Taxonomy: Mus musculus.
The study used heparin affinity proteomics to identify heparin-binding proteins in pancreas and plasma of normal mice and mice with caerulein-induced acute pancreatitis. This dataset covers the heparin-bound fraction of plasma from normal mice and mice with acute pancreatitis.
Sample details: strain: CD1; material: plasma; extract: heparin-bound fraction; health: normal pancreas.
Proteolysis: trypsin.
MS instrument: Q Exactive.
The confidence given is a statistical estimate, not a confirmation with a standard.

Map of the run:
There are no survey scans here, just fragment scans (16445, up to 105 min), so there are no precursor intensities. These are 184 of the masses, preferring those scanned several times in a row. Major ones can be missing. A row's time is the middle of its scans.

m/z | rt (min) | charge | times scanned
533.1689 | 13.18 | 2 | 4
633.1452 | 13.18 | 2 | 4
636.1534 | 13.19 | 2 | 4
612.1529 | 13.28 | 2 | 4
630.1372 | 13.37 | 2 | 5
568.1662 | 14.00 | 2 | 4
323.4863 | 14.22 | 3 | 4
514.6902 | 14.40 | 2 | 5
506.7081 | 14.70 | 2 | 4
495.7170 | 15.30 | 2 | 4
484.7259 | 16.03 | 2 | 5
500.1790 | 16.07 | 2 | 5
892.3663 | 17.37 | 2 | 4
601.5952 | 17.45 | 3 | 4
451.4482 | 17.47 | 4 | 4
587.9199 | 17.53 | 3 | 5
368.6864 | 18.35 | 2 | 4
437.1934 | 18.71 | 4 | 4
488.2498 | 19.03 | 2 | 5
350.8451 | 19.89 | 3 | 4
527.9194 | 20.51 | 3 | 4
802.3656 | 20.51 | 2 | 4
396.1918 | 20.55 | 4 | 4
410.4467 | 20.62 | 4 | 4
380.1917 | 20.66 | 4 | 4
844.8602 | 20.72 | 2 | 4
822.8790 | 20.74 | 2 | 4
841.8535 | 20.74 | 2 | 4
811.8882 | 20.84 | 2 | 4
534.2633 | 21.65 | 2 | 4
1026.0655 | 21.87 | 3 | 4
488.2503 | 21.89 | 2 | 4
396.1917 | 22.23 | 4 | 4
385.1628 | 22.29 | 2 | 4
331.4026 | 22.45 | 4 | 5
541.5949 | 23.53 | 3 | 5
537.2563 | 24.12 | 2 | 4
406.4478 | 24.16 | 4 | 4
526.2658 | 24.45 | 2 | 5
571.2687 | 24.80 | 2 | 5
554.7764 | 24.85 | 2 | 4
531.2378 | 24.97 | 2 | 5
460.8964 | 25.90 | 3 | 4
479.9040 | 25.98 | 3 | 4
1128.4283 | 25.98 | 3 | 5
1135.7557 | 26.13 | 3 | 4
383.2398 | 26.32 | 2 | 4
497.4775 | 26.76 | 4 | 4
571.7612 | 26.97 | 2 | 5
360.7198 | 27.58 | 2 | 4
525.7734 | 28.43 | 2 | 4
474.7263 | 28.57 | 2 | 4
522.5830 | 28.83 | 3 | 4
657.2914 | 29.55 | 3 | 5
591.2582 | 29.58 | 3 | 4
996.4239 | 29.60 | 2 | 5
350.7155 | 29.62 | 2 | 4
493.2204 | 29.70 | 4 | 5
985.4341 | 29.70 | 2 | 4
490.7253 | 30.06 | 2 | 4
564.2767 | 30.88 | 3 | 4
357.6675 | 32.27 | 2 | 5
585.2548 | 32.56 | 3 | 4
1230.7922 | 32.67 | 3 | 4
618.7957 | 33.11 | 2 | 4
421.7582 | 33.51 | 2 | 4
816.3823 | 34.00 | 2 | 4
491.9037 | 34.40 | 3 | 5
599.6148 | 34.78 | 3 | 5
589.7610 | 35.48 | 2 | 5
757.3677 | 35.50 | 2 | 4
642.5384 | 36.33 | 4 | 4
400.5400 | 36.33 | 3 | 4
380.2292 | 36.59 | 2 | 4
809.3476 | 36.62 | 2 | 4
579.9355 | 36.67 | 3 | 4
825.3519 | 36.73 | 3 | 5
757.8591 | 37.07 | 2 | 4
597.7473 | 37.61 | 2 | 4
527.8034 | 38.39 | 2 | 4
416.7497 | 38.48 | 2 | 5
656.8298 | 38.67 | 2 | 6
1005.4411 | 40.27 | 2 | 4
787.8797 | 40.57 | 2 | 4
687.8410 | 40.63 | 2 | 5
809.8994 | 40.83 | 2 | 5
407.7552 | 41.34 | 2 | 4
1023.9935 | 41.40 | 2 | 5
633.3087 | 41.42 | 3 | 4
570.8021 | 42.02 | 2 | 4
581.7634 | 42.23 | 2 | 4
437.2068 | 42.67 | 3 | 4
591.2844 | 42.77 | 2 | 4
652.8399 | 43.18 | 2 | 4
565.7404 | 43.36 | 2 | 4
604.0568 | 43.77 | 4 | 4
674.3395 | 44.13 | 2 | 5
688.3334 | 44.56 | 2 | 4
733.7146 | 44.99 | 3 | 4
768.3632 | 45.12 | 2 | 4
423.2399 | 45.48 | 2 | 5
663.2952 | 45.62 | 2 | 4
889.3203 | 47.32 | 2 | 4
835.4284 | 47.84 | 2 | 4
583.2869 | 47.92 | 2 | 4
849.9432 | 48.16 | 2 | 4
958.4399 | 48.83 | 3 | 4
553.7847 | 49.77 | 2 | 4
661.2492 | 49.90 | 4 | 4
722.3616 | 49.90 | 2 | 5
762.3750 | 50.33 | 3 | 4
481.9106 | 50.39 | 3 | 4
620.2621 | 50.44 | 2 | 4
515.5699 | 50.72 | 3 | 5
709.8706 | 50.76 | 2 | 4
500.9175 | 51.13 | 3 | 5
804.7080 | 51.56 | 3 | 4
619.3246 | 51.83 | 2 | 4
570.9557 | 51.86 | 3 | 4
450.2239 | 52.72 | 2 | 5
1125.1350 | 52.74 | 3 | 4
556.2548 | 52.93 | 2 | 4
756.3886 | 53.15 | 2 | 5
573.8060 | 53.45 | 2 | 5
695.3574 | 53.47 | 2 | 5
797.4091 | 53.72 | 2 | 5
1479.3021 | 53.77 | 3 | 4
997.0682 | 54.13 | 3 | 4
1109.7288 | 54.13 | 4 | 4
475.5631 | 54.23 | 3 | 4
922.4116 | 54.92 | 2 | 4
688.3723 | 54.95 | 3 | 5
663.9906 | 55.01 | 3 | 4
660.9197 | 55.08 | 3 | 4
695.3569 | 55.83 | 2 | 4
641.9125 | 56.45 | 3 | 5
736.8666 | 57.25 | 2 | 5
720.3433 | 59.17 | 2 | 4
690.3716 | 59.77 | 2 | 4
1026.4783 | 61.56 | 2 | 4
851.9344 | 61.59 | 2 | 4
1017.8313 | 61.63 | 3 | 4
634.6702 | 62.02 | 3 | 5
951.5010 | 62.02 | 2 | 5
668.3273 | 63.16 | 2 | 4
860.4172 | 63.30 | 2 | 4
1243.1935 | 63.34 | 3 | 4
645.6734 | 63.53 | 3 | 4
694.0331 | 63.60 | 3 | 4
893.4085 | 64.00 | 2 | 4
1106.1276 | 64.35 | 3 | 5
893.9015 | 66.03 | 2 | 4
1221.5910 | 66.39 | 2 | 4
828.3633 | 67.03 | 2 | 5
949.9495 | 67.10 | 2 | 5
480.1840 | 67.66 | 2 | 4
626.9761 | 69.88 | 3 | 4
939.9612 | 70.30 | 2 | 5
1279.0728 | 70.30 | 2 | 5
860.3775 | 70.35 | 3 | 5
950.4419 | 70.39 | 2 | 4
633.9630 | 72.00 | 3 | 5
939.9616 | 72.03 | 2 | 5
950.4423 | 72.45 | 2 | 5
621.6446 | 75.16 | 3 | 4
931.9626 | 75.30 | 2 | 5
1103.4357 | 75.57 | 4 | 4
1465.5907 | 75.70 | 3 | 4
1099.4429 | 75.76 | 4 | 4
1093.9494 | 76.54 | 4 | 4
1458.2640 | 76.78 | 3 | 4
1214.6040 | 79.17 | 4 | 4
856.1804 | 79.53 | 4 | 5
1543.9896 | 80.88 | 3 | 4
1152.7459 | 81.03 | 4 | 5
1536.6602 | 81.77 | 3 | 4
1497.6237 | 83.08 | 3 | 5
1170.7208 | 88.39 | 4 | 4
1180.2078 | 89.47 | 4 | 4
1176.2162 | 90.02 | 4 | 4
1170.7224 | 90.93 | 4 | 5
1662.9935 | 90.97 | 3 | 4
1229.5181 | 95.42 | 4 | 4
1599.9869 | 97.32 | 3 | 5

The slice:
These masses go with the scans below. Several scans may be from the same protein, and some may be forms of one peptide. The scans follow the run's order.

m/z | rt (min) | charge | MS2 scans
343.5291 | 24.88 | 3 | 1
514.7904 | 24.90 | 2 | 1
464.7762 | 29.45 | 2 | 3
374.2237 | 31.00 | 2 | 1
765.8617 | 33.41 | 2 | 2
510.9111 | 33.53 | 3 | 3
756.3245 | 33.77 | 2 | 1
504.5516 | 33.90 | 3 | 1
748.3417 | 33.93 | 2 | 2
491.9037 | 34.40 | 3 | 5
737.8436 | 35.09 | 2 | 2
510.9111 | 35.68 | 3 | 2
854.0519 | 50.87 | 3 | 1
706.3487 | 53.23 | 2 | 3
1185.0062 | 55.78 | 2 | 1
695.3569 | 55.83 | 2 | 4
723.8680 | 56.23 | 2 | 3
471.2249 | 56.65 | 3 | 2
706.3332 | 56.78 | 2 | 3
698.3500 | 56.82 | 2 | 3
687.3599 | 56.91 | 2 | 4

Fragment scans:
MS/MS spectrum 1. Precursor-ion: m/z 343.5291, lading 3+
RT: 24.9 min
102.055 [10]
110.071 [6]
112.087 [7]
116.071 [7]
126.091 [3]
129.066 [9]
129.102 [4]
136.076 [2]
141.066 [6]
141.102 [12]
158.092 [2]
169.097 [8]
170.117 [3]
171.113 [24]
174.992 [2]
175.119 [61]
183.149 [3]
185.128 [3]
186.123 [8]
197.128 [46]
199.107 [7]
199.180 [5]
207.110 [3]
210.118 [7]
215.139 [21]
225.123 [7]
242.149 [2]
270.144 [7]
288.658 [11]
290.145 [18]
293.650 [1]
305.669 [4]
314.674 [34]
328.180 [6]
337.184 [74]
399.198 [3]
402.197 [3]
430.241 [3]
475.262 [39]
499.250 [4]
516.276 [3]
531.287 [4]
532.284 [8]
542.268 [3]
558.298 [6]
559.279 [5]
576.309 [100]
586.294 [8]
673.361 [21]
Rank 1: ELLPTK[+57.0215]DR, 75%
Labelled peaks: y4 (576.309); y5^2 (337.184); y1 (175.119); y3 (475.262); PT-CO internal (171.113); a2 (215.139); y5 (673.361); y2 (290.145); y4^2 (288.658); a1 (102.055); immonium R-NH3 (112.087); PT internal (199.107); b2-H2O (225.123); y4-H2O (558.298); y5-H2O^2 (328.180); y4-NH3 (559.279); PTK[+57.0215]D internal (499.250); TK[+57.0215]D internal (402.197); y1-NH3 (158.092)

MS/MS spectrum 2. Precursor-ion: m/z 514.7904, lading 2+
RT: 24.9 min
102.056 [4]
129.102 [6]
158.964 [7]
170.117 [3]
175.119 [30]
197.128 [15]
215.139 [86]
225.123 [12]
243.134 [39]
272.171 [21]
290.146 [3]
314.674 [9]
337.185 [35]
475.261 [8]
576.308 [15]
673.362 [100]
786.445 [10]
Rank 1: ELLPTK[+57.0215]DR, 65%; alternatively ELLPTKD[+57.0215]R, 10%
The fragments leave the site open.
Labelled peaks, assuming the first: y5 (673.362); a2 (215.139); b2 (243.134); y5^2 (337.185); y1 (175.119); y4 (576.308); b2-H2O (225.123); y6 (786.445); y3 (475.261); a1 (102.056); y2 (290.146)

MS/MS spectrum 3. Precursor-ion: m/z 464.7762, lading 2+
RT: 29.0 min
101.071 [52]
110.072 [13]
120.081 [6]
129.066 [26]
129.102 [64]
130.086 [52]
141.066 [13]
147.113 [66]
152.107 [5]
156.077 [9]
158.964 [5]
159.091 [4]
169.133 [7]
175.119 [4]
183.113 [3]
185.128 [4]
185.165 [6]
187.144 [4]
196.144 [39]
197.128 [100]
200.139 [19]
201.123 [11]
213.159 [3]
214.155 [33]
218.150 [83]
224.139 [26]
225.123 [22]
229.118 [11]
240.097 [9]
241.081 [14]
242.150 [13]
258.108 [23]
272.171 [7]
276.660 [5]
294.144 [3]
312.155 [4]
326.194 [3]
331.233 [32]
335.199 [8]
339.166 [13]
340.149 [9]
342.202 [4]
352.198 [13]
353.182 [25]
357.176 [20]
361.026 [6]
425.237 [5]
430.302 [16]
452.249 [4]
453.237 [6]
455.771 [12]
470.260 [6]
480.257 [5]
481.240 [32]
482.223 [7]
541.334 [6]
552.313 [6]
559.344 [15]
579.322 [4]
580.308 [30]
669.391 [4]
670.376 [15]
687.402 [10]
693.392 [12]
Rank 1: QLQQ[+0.9840]VIAK, 99%
Labelled peaks: y2 (218.150); y1 (147.113); y1-H2O (129.102); a1 (101.071); y1-NH3 (130.086); a2 (214.155); b4-H2O (481.240); y3 (331.233); b5-H2O (580.308); b2-H2O (224.139); b3-NH3 (353.182); QQ[+0.9840] internal (258.108); b2-NH3 (225.123); QQ[+0.9840]V internal (357.176); y2-H2O (200.139); y4 (430.302); y5 (559.344); y6-NH3 (670.376); b3-H2O (352.198); b2 (242.150); b6-H2O (693.392); p-H2O^2 (455.771); y2-NH3 (201.123); Q[+0.9840]V internal (229.118); y6 (687.402); b4-NH3 (482.223); LQQ[+0.9840]V internal (470.260); VI-CO internal (185.165); Q[+0.9840]VI internal (342.202); IA internal (185.128); VI internal (213.159)

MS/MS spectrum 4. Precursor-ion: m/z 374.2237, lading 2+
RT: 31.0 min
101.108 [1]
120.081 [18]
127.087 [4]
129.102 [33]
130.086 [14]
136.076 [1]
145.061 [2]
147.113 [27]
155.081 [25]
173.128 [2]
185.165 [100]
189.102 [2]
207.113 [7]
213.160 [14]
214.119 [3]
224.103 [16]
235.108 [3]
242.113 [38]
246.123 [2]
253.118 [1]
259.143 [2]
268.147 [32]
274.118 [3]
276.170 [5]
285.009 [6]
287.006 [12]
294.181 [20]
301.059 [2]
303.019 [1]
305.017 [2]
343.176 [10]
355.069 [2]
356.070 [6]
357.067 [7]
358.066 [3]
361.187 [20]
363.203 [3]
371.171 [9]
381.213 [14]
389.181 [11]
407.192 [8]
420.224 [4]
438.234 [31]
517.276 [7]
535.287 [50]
Rank 1: LVPGSFK, 99%
Labelled peaks: a2 (185.165); y5 (535.287); PGS internal (242.113); y1-H2O (129.102); y5^2 (268.147); y4 (438.234); y1 (147.113); PG internal (155.081); y2 (294.181); immonium F (120.081); PGS-H2O internal (224.103); y3 (381.213); y1-NH3 (130.086); b2 (213.160); PGSF internal (389.181); y5-H2O (517.276); SF-CO internal (207.113); y2-H2O (276.170); y4-H2O (420.224); PG-CO internal (127.087); SF internal (235.108); y3-H2O (363.203); GS internal (145.061); y5-H2O^2 (259.143); immonium K (101.108)

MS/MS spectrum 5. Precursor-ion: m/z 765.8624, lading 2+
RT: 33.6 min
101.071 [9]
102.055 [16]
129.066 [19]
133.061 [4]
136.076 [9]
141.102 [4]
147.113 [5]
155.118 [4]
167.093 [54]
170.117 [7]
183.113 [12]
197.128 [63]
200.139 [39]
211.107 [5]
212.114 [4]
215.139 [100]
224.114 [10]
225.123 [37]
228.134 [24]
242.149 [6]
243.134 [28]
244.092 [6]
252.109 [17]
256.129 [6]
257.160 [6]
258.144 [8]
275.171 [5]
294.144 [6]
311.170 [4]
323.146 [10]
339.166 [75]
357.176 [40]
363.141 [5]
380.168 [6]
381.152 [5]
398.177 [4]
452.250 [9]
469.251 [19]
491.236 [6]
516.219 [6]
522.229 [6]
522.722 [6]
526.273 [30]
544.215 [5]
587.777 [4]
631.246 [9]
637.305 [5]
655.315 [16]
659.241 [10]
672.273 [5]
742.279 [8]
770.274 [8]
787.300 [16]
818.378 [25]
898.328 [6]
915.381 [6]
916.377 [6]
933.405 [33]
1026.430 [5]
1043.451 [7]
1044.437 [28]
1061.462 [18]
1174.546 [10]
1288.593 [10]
Rank 1: EINLQDYEGH[+57.0215]QK, 75%
Labelled peaks: a2 (215.139); b3-H2O (339.166); b3 (357.176); IN-CO internal (200.139); b2-H2O (225.123); y7 (933.405); y4 (526.273); b2 (243.134); y8-NH3 (1044.437); y6 (818.378); IN internal (228.134); y3 (469.251); y8 (1061.462); GH[+57.0215] internal (252.109); y5 (655.315); a1 (102.055); y9 (1174.546); GH[+57.0215]-CO internal (224.114); y10 (1288.593); H[+57.0215]Q internal (323.146); b4-H2O (452.250); immonium Q (101.071); immonium Y (136.076); y2-NH3 (258.144); y8-H2O (1043.451); GH[+57.0215]Q internal (380.168); y7-NH3 (916.377); y8-NH3^2 (522.722); y8-H2O^2 (522.229); QD internal (244.092); LQ internal (242.149); y2-H2O (257.160); y2 (275.171); YEGH[+57.0215] internal (544.215); y5-H2O (637.305); EGH[+57.0215] internal (381.152); y1 (147.113); EGH[+57.0215]-H2O internal (363.141); y9^2 (587.777)

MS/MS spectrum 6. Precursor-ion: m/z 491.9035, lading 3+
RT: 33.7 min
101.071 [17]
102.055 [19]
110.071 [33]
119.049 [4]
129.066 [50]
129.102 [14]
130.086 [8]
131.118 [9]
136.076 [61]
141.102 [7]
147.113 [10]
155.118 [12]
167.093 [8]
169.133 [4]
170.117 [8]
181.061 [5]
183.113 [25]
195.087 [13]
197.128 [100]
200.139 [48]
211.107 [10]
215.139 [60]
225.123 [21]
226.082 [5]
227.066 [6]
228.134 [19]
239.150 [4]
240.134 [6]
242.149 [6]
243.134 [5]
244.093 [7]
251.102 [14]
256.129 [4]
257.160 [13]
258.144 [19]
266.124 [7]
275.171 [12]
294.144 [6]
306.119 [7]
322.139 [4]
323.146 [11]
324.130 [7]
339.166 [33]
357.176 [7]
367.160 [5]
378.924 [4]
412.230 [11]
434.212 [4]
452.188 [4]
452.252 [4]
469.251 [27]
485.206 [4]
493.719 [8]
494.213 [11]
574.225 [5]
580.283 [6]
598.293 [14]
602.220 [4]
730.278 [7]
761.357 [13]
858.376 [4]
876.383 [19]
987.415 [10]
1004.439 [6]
Rank 1: EINLQDYEGHQK, 99%
Labelled peaks: immonium Y (136.076); a2 (215.139); IN-CO internal (200.139); immonium H (110.071); b3-H2O (339.166); y4 (469.251); b2-H2O (225.123); IN internal (228.134); a1 (102.055); y2-NH3 (258.144); y7 (876.383); immonium Q (101.071); y5 (598.293); y1-H2O (129.102); y6 (761.357); y2-H2O (257.160); GH internal (195.087); y2 (275.171); y3 (412.230); y8-NH3^2 (494.213); GHQ internal (323.146); y1 (147.113); y8-NH3 (987.415); y1-NH3 (130.086); GH-CO internal (167.093); y8-H2O^2 (493.719); QD internal (244.093); HQ internal (266.124); EGH-H2O internal (306.119); b3 (357.176); EGH internal (324.130); LQ internal (242.149); y5-H2O (580.283); y8 (1004.439); b2 (243.134); EGHQ internal (452.188); b4-H2O (452.252); y7-H2O (858.376)

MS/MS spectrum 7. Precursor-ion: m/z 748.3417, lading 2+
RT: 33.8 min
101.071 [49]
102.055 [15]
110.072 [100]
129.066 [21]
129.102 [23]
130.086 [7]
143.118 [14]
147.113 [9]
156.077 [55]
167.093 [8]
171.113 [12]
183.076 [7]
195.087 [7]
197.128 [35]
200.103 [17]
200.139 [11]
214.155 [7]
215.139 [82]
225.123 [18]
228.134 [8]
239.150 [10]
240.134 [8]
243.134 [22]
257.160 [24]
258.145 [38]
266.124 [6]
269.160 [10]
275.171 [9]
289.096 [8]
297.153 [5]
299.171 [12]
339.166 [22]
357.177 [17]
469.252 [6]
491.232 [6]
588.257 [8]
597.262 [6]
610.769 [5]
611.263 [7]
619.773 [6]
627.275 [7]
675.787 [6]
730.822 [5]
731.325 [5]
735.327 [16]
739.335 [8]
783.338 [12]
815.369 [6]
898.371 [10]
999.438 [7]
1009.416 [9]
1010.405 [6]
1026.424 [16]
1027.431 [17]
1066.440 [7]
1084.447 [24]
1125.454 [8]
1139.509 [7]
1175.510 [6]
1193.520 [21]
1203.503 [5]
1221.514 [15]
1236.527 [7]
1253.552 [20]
Relative to scan 6, the neutral mass is about 21.98 Da heavier. Recurring here: that scan's b2, b3, y1, y2 and y4. Shifted by that mass: scan 6's y7 to 898.371, y8 to 1026.424.
Rank 1: EINLQDYEGHQK with a sodium ion in place of a proton (+21.982 Da); the site is not settled, 90%
Labelled peaks: immonium H (110.072); a2 (215.139); immonium Q (101.071); y2-NH3 (258.145); y2-H2O (257.160); b9 (1084.447); y1-H2O (129.102); b3-H2O (339.166); b2 (243.134); a10 (1193.520); y10 (1253.552); b2-H2O (225.123); b8 (1027.431); b3 (357.177); y8 (1026.424); b6 (735.327); b10 (1221.514); a1 (102.055); IN-CO internal (200.139); y7 (898.371); y2 (275.171); y1 (147.113); b8-H2O (1009.416); IN internal (228.134); p-H2O^2 (739.335); GH-CO internal (167.093); y10-NH3 (1236.527); b9-H2O (1066.440); y1-NH3 (130.086); b10^2 (611.263); a8 (999.438); GH internal (195.087); y9 (1139.509); y10^2 (627.275); b8-NH3 (1010.405); y4 (469.252); HQ internal (266.124); b10-H2O (1203.503)

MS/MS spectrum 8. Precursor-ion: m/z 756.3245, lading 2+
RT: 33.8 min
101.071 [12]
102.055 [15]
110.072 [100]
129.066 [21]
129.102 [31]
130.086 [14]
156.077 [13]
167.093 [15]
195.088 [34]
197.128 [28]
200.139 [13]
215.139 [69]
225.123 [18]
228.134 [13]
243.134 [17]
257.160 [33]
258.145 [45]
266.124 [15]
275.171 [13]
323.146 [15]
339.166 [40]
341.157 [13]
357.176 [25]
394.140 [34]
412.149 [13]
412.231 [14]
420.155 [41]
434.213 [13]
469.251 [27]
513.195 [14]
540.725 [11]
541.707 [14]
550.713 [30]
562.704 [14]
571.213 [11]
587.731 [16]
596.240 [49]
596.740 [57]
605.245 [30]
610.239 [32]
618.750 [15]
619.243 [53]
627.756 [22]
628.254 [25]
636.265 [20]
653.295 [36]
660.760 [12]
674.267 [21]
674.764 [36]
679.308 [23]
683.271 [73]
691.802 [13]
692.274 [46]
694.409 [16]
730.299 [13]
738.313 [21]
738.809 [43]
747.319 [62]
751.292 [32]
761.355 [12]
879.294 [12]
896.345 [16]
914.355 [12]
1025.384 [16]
Relative to scan 6, the neutral mass is about 37.95 Da heavier. Recurring here: scan 6's b2, b3, y2, y3, y4 and y6.
Rank 1: EINLQDYEGHQK plus a calcium ion in place of two protons (+37.947 Da), site not determined, 90%
Labelled peaks: immonium H (110.072); b11^2 (683.271); a2 (215.139); p-H2O^2 (747.319); b10^2 (619.243); y2-NH3 (258.145); b3-H2O (339.166); b11-NH3^2 (674.764); GH internal (195.088); y2-H2O (257.160); b10-H2O^2 (610.239); b6 (751.292); y1-H2O (129.102); y4 (469.251); b3 (357.176); b11-H2O^2 (674.267); b2-H2O (225.123); b2 (243.134); b7-H2O (896.345); b8-H2O (1025.384); GH-CO internal (167.093); HQ internal (266.124); GHQ internal (323.146); a1 (102.055); y3 (412.231); y1-NH3 (130.086); IN internal (228.134); y11^2 (691.802); IN-CO internal (200.139); y2 (275.171); b7 (914.355); immonium Q (101.071); y6 (761.355)

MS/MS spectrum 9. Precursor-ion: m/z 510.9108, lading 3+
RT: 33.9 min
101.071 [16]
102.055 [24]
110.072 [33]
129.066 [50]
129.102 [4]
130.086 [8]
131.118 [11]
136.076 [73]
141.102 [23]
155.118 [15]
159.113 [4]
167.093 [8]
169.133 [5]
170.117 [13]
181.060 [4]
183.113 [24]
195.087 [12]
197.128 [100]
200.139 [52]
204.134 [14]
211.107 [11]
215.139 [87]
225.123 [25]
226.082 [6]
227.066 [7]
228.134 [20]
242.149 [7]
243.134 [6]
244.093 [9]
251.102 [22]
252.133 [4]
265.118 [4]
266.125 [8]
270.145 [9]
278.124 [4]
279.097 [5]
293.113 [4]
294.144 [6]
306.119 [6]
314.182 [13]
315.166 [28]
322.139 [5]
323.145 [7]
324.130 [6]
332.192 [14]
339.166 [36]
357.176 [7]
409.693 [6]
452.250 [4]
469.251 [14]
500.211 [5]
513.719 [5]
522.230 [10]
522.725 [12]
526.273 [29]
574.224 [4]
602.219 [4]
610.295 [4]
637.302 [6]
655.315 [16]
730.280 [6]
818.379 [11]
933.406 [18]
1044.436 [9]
Rank 1: none found

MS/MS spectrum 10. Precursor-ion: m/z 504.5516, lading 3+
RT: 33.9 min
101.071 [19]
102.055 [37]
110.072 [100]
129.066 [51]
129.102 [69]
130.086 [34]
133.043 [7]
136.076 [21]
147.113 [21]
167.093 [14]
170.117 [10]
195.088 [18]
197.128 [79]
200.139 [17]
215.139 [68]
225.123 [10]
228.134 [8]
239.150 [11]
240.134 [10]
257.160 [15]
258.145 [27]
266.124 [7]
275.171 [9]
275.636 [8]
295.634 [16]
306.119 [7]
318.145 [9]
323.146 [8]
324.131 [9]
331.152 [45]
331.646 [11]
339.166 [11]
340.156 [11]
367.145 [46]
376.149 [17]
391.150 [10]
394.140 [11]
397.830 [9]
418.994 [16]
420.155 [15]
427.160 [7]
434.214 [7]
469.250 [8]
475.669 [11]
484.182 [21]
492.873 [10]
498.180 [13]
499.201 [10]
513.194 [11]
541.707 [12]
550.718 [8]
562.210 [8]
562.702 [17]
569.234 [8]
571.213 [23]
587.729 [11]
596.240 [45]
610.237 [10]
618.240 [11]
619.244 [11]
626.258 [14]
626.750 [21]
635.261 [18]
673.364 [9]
Rank 1: EINLQDYEGHQK + a calcium ion in place of two protons (+37.947 Da) (site open), 40%
Labelled peaks: immonium H (110.072); y1-H2O (129.102); a2 (215.139); a1 (102.055); y1-NH3 (130.086); y2-NH3 (258.145); y1 (147.113); immonium Y (136.076); y10-NH3^2 (626.750); immonium Q (101.071); y10^2 (635.261); y2-H2O (257.160); y10-H2O^2 (626.258); b10^2 (619.244); b3-H2O (339.166); b2-H2O (225.123); b10-H2O^2 (610.237); EGH internal (324.131); y2 (275.171); GHQ internal (323.146); y9-H2O^2 (569.234); y4 (469.250); EGH-H2O internal (306.119)

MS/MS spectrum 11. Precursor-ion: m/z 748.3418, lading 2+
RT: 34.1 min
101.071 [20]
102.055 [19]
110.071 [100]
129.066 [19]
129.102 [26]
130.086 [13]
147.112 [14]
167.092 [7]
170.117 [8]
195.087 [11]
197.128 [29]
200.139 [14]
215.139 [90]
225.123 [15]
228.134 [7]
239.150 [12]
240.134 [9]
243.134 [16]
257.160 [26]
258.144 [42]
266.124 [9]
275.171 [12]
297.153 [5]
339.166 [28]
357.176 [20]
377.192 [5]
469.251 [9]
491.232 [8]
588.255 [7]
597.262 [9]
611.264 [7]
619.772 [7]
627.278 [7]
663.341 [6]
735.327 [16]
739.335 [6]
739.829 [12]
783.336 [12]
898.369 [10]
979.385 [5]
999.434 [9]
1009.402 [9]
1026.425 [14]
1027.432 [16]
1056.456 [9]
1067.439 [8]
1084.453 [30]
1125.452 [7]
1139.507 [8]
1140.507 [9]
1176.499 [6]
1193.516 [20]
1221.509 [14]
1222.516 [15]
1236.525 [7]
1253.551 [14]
The same precursor as scan 7 and at about the same time. A modification may sit on another residue here, which would move the fragments between the two sites. The peaks in common include that scan's y1, y2, y4, y7, y8, y9, y10 and y10^2.
Rank 1: EINLQDYEGHQK, carrying a sodium ion in place of a proton (+21.982 Da) at an undetermined site, 90%
Labelled peaks: immonium H (110.071); a2 (215.139); y2-NH3 (258.144); b9 (1084.453); b3-H2O (339.166); y2-H2O (257.160); y1-H2O (129.102); a10 (1193.516); immonium Q (101.071); b3 (357.176); a1 (102.055); b2 (243.134); b8 (1027.432); b2-H2O (225.123); b10 iso1 (1222.516); y10 (1253.551); IN-CO internal (200.139); b10 (1221.509); y8 (1026.425); y1 (147.112); y1-NH3 (130.086); p-NH3^2 (739.829); y6 (783.336); y2 (275.171); GH internal (195.087); y7 (898.369); a9 (1056.456); a8 (999.434); y4 (469.251); y8-NH3 (1009.402); HQ internal (266.124); y9 iso1 (1140.507); y9 (1139.507); IN internal (228.134); GH-CO internal (167.092); y10^2 (627.278); b10^2 (611.264); y10-NH3 (1236.525); p-H2O^2 (739.335)

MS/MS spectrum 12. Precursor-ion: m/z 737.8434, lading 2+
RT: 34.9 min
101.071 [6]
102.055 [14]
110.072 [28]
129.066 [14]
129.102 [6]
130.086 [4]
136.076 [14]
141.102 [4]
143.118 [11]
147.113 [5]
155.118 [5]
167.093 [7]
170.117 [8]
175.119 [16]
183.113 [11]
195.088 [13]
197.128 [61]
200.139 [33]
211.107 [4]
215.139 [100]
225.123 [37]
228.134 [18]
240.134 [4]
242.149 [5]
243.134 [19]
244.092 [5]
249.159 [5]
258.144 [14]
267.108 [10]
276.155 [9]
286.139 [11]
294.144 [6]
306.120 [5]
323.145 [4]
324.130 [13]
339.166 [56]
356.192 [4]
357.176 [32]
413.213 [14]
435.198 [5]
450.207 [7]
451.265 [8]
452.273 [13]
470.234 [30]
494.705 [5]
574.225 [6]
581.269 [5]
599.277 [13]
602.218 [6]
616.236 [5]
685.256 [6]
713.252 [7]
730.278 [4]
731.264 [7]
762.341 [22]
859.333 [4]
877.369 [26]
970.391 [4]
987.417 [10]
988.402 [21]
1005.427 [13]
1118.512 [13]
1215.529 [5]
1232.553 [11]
Against scan 6, this peptide measures about 0.98 Da heavier. Shared peaks include scan 6's b2, b3 and y1. Shifted by that mass: that scan's y2 to 276.155, y3 to 413.213, y4 to 470.234, y5 to 599.277, y6 to 762.341.
Rank 1: EINLQDYEGHQ[+0.9840]K, 99%
Labelled peaks: a2 (215.139); b3-H2O (339.166); b2-H2O (225.123); IN-CO internal (200.139); b3 (357.176); y4 (470.234); immonium H (110.072); y7 (877.369); y6 (762.341); y8-NH3 (988.402); b2 (243.134); IN internal (228.134); immonium Y (136.076); y2-H2O (258.144); y3 (413.213); a1 (102.055); EGH internal (324.130); y5 (599.277); y8 (1005.427); y9 (1118.512); GH internal (195.088); y10 (1232.553); HQ[+0.9840] internal (267.108); y8-H2O (987.417); y2 (276.155); GH-CO internal (167.093); y1-H2O (129.102); immonium Q (101.071); LQ internal (242.149); y1 (147.113); y10-NH3 (1215.529); y8-NH3^2 (494.705); EGH-H2O internal (306.120); y5-H2O (581.269); QD internal (244.092); y1-NH3 (130.086); NLQ internal (356.192)

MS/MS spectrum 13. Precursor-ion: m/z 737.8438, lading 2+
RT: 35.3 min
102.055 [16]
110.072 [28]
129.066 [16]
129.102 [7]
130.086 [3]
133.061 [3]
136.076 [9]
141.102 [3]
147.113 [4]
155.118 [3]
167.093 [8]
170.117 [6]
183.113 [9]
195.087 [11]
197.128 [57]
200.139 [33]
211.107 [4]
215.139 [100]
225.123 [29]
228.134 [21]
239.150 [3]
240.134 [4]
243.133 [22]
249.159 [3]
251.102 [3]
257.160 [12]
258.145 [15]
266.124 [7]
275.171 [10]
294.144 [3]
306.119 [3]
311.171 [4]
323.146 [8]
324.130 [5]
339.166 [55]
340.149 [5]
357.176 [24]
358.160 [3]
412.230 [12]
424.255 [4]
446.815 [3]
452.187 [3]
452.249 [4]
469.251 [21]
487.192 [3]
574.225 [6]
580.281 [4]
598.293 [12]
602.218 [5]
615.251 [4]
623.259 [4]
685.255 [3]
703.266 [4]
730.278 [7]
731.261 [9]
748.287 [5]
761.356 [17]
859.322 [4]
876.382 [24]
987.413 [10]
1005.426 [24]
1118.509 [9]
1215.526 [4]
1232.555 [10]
The same precursor as scan 12 and at about the same time. A modification may sit on another residue here, which would move the fragments between the two sites. Recurring here: scan 12's b2, b3, y1, y8, y9 and y10.
Rank 1: EINLQ[+0.9840]DYEGHQK, 99%
Labelled peaks: a2 (215.139); b3-H2O (339.166); IN-CO internal (200.139); b2-H2O (225.123); immonium H (110.072); b3 (357.176); y8 (1005.426); y7 (876.382); b2 (243.133); y4 (469.251); IN internal (228.134); y6 (761.356); a1 (102.055); y2-NH3 (258.145); y3 (412.230); y2-H2O (257.160); y5 (598.293); GH internal (195.087); y2 (275.171); y10 (1232.555); y8-H2O (987.413); immonium Y (136.076); y9 (1118.509); GHQ internal (323.146); GH-CO internal (167.093); HQ internal (266.124); y1-H2O (129.102); EGH internal (324.130); b3-NH3 (340.149); b4-H2O (452.249); y1 (147.113); y5-H2O (580.281); y10-NH3 (1215.526); YEGH internal (487.192); EGH-H2O internal (306.119); EGHQ internal (452.187); y1-NH3 (130.086); LQ[+0.9840]D internal (358.160)

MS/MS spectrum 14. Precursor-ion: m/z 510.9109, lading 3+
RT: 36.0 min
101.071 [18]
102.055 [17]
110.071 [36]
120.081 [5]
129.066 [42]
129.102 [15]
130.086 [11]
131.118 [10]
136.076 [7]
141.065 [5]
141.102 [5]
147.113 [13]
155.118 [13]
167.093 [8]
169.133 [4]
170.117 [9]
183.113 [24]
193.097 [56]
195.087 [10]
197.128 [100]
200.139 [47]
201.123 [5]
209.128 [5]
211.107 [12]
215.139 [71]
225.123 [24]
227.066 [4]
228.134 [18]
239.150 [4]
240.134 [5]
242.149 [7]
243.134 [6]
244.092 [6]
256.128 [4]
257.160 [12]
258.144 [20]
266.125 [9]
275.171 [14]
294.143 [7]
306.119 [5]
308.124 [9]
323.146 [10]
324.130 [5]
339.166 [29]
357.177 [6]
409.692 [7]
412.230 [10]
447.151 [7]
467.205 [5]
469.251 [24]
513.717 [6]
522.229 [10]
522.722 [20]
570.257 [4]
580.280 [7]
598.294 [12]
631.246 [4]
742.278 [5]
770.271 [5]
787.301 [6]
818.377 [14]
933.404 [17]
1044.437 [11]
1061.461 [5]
Rank 1: unassigned

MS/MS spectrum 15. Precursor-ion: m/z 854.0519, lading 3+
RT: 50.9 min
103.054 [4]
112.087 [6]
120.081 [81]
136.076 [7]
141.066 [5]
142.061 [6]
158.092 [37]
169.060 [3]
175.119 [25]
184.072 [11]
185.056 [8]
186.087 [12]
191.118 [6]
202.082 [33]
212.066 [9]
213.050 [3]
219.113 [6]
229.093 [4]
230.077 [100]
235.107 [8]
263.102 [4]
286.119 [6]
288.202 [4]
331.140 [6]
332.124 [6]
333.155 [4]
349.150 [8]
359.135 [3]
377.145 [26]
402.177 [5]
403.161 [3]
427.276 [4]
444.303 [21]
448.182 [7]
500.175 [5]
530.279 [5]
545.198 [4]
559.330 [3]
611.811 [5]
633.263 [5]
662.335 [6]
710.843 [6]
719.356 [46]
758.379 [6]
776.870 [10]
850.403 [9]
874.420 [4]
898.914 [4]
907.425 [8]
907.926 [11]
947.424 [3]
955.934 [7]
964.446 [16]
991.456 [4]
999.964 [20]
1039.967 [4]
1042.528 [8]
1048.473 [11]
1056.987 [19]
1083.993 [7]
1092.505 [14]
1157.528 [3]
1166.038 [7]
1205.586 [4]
Rank 1: [+57.0215]-GDFANANNFDNTYGQVSEDLRR, 70%
Labelled peaks: b2 (230.077); immonium F (120.081); y12^2 (719.356); y1-NH3 (158.092); a2 (202.082); b3 (377.145); y1 (175.119); y3 (444.303); y17^2 (999.964); y18^2 (1056.987); y16^2 (964.446); y19^2 (1092.505); AN internal (186.087); y18-NH3^2 (1048.473); y15^2 iso1 (907.926); y13^2 (776.870); b2-H2O (212.066); y14^2 (850.403); DF-CO internal (235.107); y9-NH3 (1042.528); y15^2 (907.425); a3 (349.150); y19-NH3^2 (1083.993); y20^2 (1166.038); immonium Y (136.076); b4 (448.182); y16-NH3^2 (955.934); y12-NH3^2 (710.843); y6-NH3 (758.379); y11^2 (662.335); FA internal (219.113); FA-CO internal (191.118); immonium R-NH3 (112.087); y9^2 (530.279); b6 (633.263); y10^2 (611.811); y17-NH3^2 (991.456); y3-NH3 (427.276); DF internal (263.102); y15-NH3^2 (898.914); FAN internal (333.155); b5-NH3 (545.198); y10-NH3 (1205.586); NN internal (229.093); y4 (559.330); y20-NH3^2 (1157.528); b3-H2O (359.135)

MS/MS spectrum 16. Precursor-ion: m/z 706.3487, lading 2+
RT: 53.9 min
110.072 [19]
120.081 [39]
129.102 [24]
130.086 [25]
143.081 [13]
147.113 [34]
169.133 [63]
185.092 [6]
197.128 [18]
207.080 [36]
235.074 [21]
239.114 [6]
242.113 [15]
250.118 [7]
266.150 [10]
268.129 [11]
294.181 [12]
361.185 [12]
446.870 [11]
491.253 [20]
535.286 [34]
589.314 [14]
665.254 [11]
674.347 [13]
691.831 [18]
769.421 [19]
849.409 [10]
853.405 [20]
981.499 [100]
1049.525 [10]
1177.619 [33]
Against scan 4, this peptide measures about 664.25 Da heavier. The peaks in common include that scan's y1, y2 and y5.
Rank 1: M[+15.9949]SPVPDLVPGSFK plus a sodium ion in place of a proton (+21.982 Da), site not determined, 90%
Labelled peaks: y9 (981.499); PV-CO internal (169.133); immonium F (120.081); a2 (207.080); y1 (147.113); y5 (535.286); y11 (1177.619); y1-NH3 (130.086); y1-H2O (129.102); b2 (235.074); y9^2 (491.253); PV internal (197.128); PGS internal (242.113); y11^2 (589.314); p-CH4SO^2 (674.347); y2 (294.181); b6 (665.254); b3-CH4SO (268.129); SP internal (185.092)

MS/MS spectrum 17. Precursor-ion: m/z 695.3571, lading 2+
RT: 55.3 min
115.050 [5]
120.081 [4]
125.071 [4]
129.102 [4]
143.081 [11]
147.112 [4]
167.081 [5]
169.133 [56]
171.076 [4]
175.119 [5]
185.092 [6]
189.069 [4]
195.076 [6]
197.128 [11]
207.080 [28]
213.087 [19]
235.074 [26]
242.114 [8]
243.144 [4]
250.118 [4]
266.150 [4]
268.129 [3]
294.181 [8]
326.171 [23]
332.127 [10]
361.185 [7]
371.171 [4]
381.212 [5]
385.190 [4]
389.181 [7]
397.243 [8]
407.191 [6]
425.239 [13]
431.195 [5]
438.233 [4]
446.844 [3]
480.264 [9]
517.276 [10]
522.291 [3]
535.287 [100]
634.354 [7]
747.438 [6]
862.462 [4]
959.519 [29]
Relative to scan 16, the neutral mass is about 21.98 Da lighter. Recurring here: that scan's b2, y1, y2 and y5. Shifted by that mass, divided by the ion's charge: that scan's y9 to 959.519, y9^2 to 480.264.
Rank 1: M[+15.9949]SPVPDLVPGSFK, 99%
Labelled peaks: y5 (535.287); PV-CO internal (169.133); y9 (959.519); a2 (207.080); b2 (235.074); PDL internal (326.171); PD internal (213.087); VPDL internal (425.239); PV internal (197.128); y5-H2O (517.276); b3 (332.127); y9^2 (480.264); PGS internal (242.114); y2 (294.181); PGSF internal (389.181); y6 (634.354); y7 (747.438); SP internal (185.092); y3 (381.212); b4 (431.195); SP-H2O internal (167.081); y8 (862.462); y4 (438.233); immonium F (120.081); y1 (147.112); y1-H2O (129.102); b2-CH4SO (171.076); b3-CH4SO (268.129); PVPDL internal (522.291)

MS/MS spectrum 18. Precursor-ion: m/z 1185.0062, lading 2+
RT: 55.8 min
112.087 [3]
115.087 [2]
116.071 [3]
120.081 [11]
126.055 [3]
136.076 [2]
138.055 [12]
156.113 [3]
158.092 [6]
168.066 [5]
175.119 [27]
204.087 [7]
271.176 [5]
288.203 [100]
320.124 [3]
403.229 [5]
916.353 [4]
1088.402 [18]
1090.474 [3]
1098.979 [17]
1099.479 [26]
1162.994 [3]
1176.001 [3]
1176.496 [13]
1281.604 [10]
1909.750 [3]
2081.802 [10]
Rank 1: GDFANANNFDNTYGQVSEDLR plus a sodium ion in place of a proton (+21.982 Da), site not determined, 40%
Labelled peaks: y2 (288.203); y1 (175.119); y19^2 iso1 (1099.479); b10 (1088.402); y19^2 (1098.979); p-NH3^2 (1176.496); immonium F (120.081); b19 (2081.802); y11 (1281.604); y1-NH3 (158.092); y3 (403.229); y2-NH3 (271.176); p-H2O^2 (1176.001); y19-NH3^2 (1090.474); b3 (320.124); immonium R-NH3 (112.087); immonium Y (136.076)

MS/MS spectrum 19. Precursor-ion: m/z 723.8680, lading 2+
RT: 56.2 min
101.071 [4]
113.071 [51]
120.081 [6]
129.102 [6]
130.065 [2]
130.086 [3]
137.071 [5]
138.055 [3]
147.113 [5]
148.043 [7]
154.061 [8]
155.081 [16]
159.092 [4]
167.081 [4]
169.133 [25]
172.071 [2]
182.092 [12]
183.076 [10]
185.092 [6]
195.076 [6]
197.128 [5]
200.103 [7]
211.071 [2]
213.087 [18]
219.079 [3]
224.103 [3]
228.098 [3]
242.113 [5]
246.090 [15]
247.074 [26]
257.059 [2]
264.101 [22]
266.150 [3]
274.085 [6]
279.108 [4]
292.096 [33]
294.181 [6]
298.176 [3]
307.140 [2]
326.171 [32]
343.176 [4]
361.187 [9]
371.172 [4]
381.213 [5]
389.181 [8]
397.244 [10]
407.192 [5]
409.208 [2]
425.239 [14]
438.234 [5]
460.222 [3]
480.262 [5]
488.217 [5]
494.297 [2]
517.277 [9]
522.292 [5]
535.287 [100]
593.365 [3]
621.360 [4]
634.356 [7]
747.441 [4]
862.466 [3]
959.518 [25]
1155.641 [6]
Relative to scan 17, the neutral mass is about 57.02 Da heavier. The peaks in common include scan 17's y3, y4, y5, y6, y7, y8, y9 and y9^2. Moved by the same mass: that scan's b2 to 292.096, b4 to 488.217.
Rank 1: [+57.0215]-M[+15.9949]SPVPDLVPGSFK, 65%
Labelled peaks: y5 (535.287); b2 (292.096); PDL internal (326.171); y9 (959.518); PV-CO internal (169.133); a2 (264.101); PD internal (213.087); PG internal (155.081); VPDL internal (425.239); y5-H2O (517.277); PGSF internal (389.181); y6 (634.356); y1-H2O (129.102); y11 (1155.641); immonium F (120.081); y2 (294.181); b2-H2O (274.085); SP internal (185.092); PGS internal (242.113); PV internal (197.128); PVPDL internal (522.292); y1 (147.113); y9^2 (480.262); y3 (381.213); b4 (488.217); y4 (438.234); PVPDLV internal (621.360); y7 (747.441); SP-H2O internal (167.081); b2-CH4SO (228.098); PGS-H2O internal (224.103); y1-NH3 (130.086); y8 (862.466); a4 (460.222); PVPD internal (409.208)

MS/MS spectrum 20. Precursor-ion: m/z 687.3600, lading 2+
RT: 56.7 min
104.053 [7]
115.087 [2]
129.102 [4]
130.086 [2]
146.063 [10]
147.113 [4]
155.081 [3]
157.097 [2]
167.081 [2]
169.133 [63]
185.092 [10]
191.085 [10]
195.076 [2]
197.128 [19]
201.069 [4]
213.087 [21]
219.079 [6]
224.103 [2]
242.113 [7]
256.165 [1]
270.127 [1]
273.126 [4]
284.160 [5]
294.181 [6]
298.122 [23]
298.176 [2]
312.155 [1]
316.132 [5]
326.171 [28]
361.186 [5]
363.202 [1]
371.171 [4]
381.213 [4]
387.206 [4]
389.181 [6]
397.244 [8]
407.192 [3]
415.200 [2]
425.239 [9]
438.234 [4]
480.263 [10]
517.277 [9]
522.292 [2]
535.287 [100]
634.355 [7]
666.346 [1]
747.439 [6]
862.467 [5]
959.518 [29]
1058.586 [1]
Against scan 17, the neutral mass is about 15.99 Da lighter. Recurring here: scan 17's y3, y4, y5, y6, y7, y8, y9 and y9^2. Moved by the same mass: that scan's b2 to 219.079, b3 to 316.132, b4 to 415.200.
Rank 1: MSPVPDLVPGSFK, 99%
Labelled peaks: y5 (535.287); PV-CO internal (169.133); y9 (959.518); PDL internal (326.171); b3-H2O (298.122); PD internal (213.087); PV internal (197.128); y9^2 (480.263); a2 (191.085); SP internal (185.092); VPDL internal (425.239); y5-H2O (517.277); PGS internal (242.113); immonium M (104.053); y6 (634.355); b2 (219.079); y2 (294.181); y7 (747.439); PGSF internal (389.181); SPV internal (284.160); b3 (316.132); y8 (862.467); y3 (381.213); y1 (147.113); b2-H2O (201.069); y4 (438.234); a4 (387.206); y1-H2O (129.102); PG internal (155.081); SP-CO internal (157.097); b4 (415.200); PGS-H2O internal (224.103); PVPDL internal (522.292); y1-NH3 (130.086); SP-H2O internal (167.081); y3-H2O (363.202); y10 (1058.586); VPD internal (312.155)

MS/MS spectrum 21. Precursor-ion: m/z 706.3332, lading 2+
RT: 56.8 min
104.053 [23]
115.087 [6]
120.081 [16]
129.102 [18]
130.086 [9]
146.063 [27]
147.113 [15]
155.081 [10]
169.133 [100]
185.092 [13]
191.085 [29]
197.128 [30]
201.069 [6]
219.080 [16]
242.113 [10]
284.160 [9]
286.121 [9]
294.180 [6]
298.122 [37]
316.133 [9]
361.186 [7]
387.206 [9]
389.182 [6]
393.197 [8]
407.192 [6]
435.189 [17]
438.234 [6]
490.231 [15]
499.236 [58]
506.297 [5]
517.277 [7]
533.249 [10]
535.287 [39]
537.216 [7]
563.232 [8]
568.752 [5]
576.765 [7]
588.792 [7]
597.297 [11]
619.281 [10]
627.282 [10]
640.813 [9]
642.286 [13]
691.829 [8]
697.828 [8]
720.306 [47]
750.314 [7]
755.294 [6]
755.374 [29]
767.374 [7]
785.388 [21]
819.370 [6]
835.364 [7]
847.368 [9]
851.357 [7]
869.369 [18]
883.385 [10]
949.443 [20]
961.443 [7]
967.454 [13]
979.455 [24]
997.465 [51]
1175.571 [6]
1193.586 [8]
Rank 1: none found

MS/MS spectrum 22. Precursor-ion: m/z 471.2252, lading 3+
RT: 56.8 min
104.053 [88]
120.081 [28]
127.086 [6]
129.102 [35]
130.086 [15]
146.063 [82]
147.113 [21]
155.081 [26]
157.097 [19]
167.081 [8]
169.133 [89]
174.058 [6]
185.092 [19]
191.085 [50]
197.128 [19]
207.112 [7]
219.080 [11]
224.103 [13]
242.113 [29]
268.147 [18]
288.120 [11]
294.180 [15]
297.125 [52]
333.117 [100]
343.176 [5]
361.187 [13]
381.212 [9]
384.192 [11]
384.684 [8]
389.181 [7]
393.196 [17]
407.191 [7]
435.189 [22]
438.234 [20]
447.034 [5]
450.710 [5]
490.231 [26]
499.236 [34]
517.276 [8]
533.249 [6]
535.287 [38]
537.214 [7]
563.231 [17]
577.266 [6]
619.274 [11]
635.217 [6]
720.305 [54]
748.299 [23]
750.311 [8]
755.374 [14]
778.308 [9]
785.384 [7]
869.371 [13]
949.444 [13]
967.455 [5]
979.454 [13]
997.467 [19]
Rank 1: no confident match

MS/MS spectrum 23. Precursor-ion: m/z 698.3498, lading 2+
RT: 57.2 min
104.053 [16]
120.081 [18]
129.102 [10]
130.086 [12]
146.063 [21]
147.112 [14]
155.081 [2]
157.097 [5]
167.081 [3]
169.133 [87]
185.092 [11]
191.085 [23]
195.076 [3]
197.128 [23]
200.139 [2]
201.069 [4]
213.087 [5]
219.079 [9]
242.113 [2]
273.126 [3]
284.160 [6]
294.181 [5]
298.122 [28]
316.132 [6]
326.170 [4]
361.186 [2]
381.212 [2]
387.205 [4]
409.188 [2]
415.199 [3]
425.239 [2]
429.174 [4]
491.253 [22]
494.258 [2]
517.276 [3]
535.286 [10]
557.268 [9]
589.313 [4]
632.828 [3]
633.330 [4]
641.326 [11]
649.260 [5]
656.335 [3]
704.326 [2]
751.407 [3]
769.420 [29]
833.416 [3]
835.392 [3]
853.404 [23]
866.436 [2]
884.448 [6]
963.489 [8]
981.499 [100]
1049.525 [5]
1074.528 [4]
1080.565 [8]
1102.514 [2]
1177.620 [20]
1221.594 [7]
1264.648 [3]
Relative to scan 16, this peptide measures about 16.00 Da lighter. Shared peaks include scan 16's y1, y2, y5, y9, y9^2, y11 and y11^2. Moved by the same mass: scan 16's b2 to 219.079, b6 to 649.260.
Rank 1: MSPVPDLVPGSFK with a sodium ion in place of a proton (+21.982 Da); the site is not settled, 90%
Labelled peaks: y9 (981.499); PV-CO internal (169.133); b3-H2O (298.122); PV internal (197.128); a2 (191.085); y9^2 (491.253); y11 (1177.620); immonium F (120.081); immonium M (104.053); y1 (147.112); y1-NH3 (130.086); SP internal (185.092); y5 (535.286); y1-H2O (129.102); b2 (219.079); y9-H2O (963.489); y10 (1080.565); y8 (884.448); b3 (316.132); SPV internal (284.160); SP-CO internal (157.097); y2 (294.181); b6 (649.260); a4 (387.205); y11^2 (589.313); b2-H2O (201.069); a11 (1074.528); y12^2 iso1 (633.330); y12^2 (632.828); y12 (1264.648); y5-H2O (517.276); SP-H2O internal (167.081); b4 (415.199); PG internal (155.081); b11 (1102.514); PGS internal (242.113); y8-H2O (866.436); y3 (381.212)

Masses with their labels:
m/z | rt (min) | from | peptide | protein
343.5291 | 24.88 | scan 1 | ELLPTK[+57.0215]DR (uncertain) | Fga, if the peptide is right
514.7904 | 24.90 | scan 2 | ELLPTK[+57.0215]DR (uncertain) | Fga, if the peptide is right
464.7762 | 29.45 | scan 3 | QLQQ[+0.9840]VIAK | Fga
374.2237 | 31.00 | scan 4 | LVPGSFK | Fga
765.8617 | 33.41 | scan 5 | EINLQDYEGH[+57.0215]QK (uncertain) | Fga, if the peptide is right
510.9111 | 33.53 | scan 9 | not assigned | -
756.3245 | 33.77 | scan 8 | EINLQDYEGHQK + a calcium ion in place of two protons (+37.947 Da) (site open) | Fga
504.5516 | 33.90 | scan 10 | EINLQDYEGHQK, carrying a calcium ion in place of two protons (+37.947 Da) at an undetermined site (only a guess) | Fga, if the peptide is right
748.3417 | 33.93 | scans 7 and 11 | EINLQDYEGHQK plus a sodium ion in place of a proton (+21.982 Da), site not determined | Fga
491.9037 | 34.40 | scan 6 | EINLQDYEGHQK | Fga
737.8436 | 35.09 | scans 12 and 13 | EINLQ[+0.9840]DYEGHQK | Fga
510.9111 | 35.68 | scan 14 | not assigned | -
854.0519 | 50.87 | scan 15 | [+57.0215]-GDFANANNFDNTYGQVSEDLRR (uncertain) | Fga, if the peptide is right
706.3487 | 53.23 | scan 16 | M[+15.9949]SPVPDLVPGSFK with a sodium ion in place of a proton (+21.982 Da) (unlocalised) | Fga
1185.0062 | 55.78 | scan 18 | GDFANANNFDNTYGQVSEDLR with a sodium ion in place of a proton (+21.982 Da); the site is not settled (only a guess) | Fga, if the peptide is right
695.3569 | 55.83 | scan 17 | M[+15.9949]SPVPDLVPGSFK | Fga
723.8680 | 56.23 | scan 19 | [+57.0215]-M[+15.9949]SPVPDLVPGSFK (uncertain) | Fga, if the peptide is right
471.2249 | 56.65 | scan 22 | not assigned | -
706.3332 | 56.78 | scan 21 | not assigned | -
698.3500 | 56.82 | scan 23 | MSPVPDLVPGSFK with a sodium ion in place of a proton (+21.982 Da); the site is not settled | Fga
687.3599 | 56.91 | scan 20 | MSPVPDLVPGSFK | Fga

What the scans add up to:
- Scans 3, 4, 6, 7, 8, 11, 12, 13, 16, 17, 20 and 23: 4 peptides of Fibrinogen alpha chain (Fga, E9PV24). These scans cover residues 192-211 and 227-239 of its 789 residues. Scans 1, 2, 5, 10, 15, 18 and 19 may belong here too.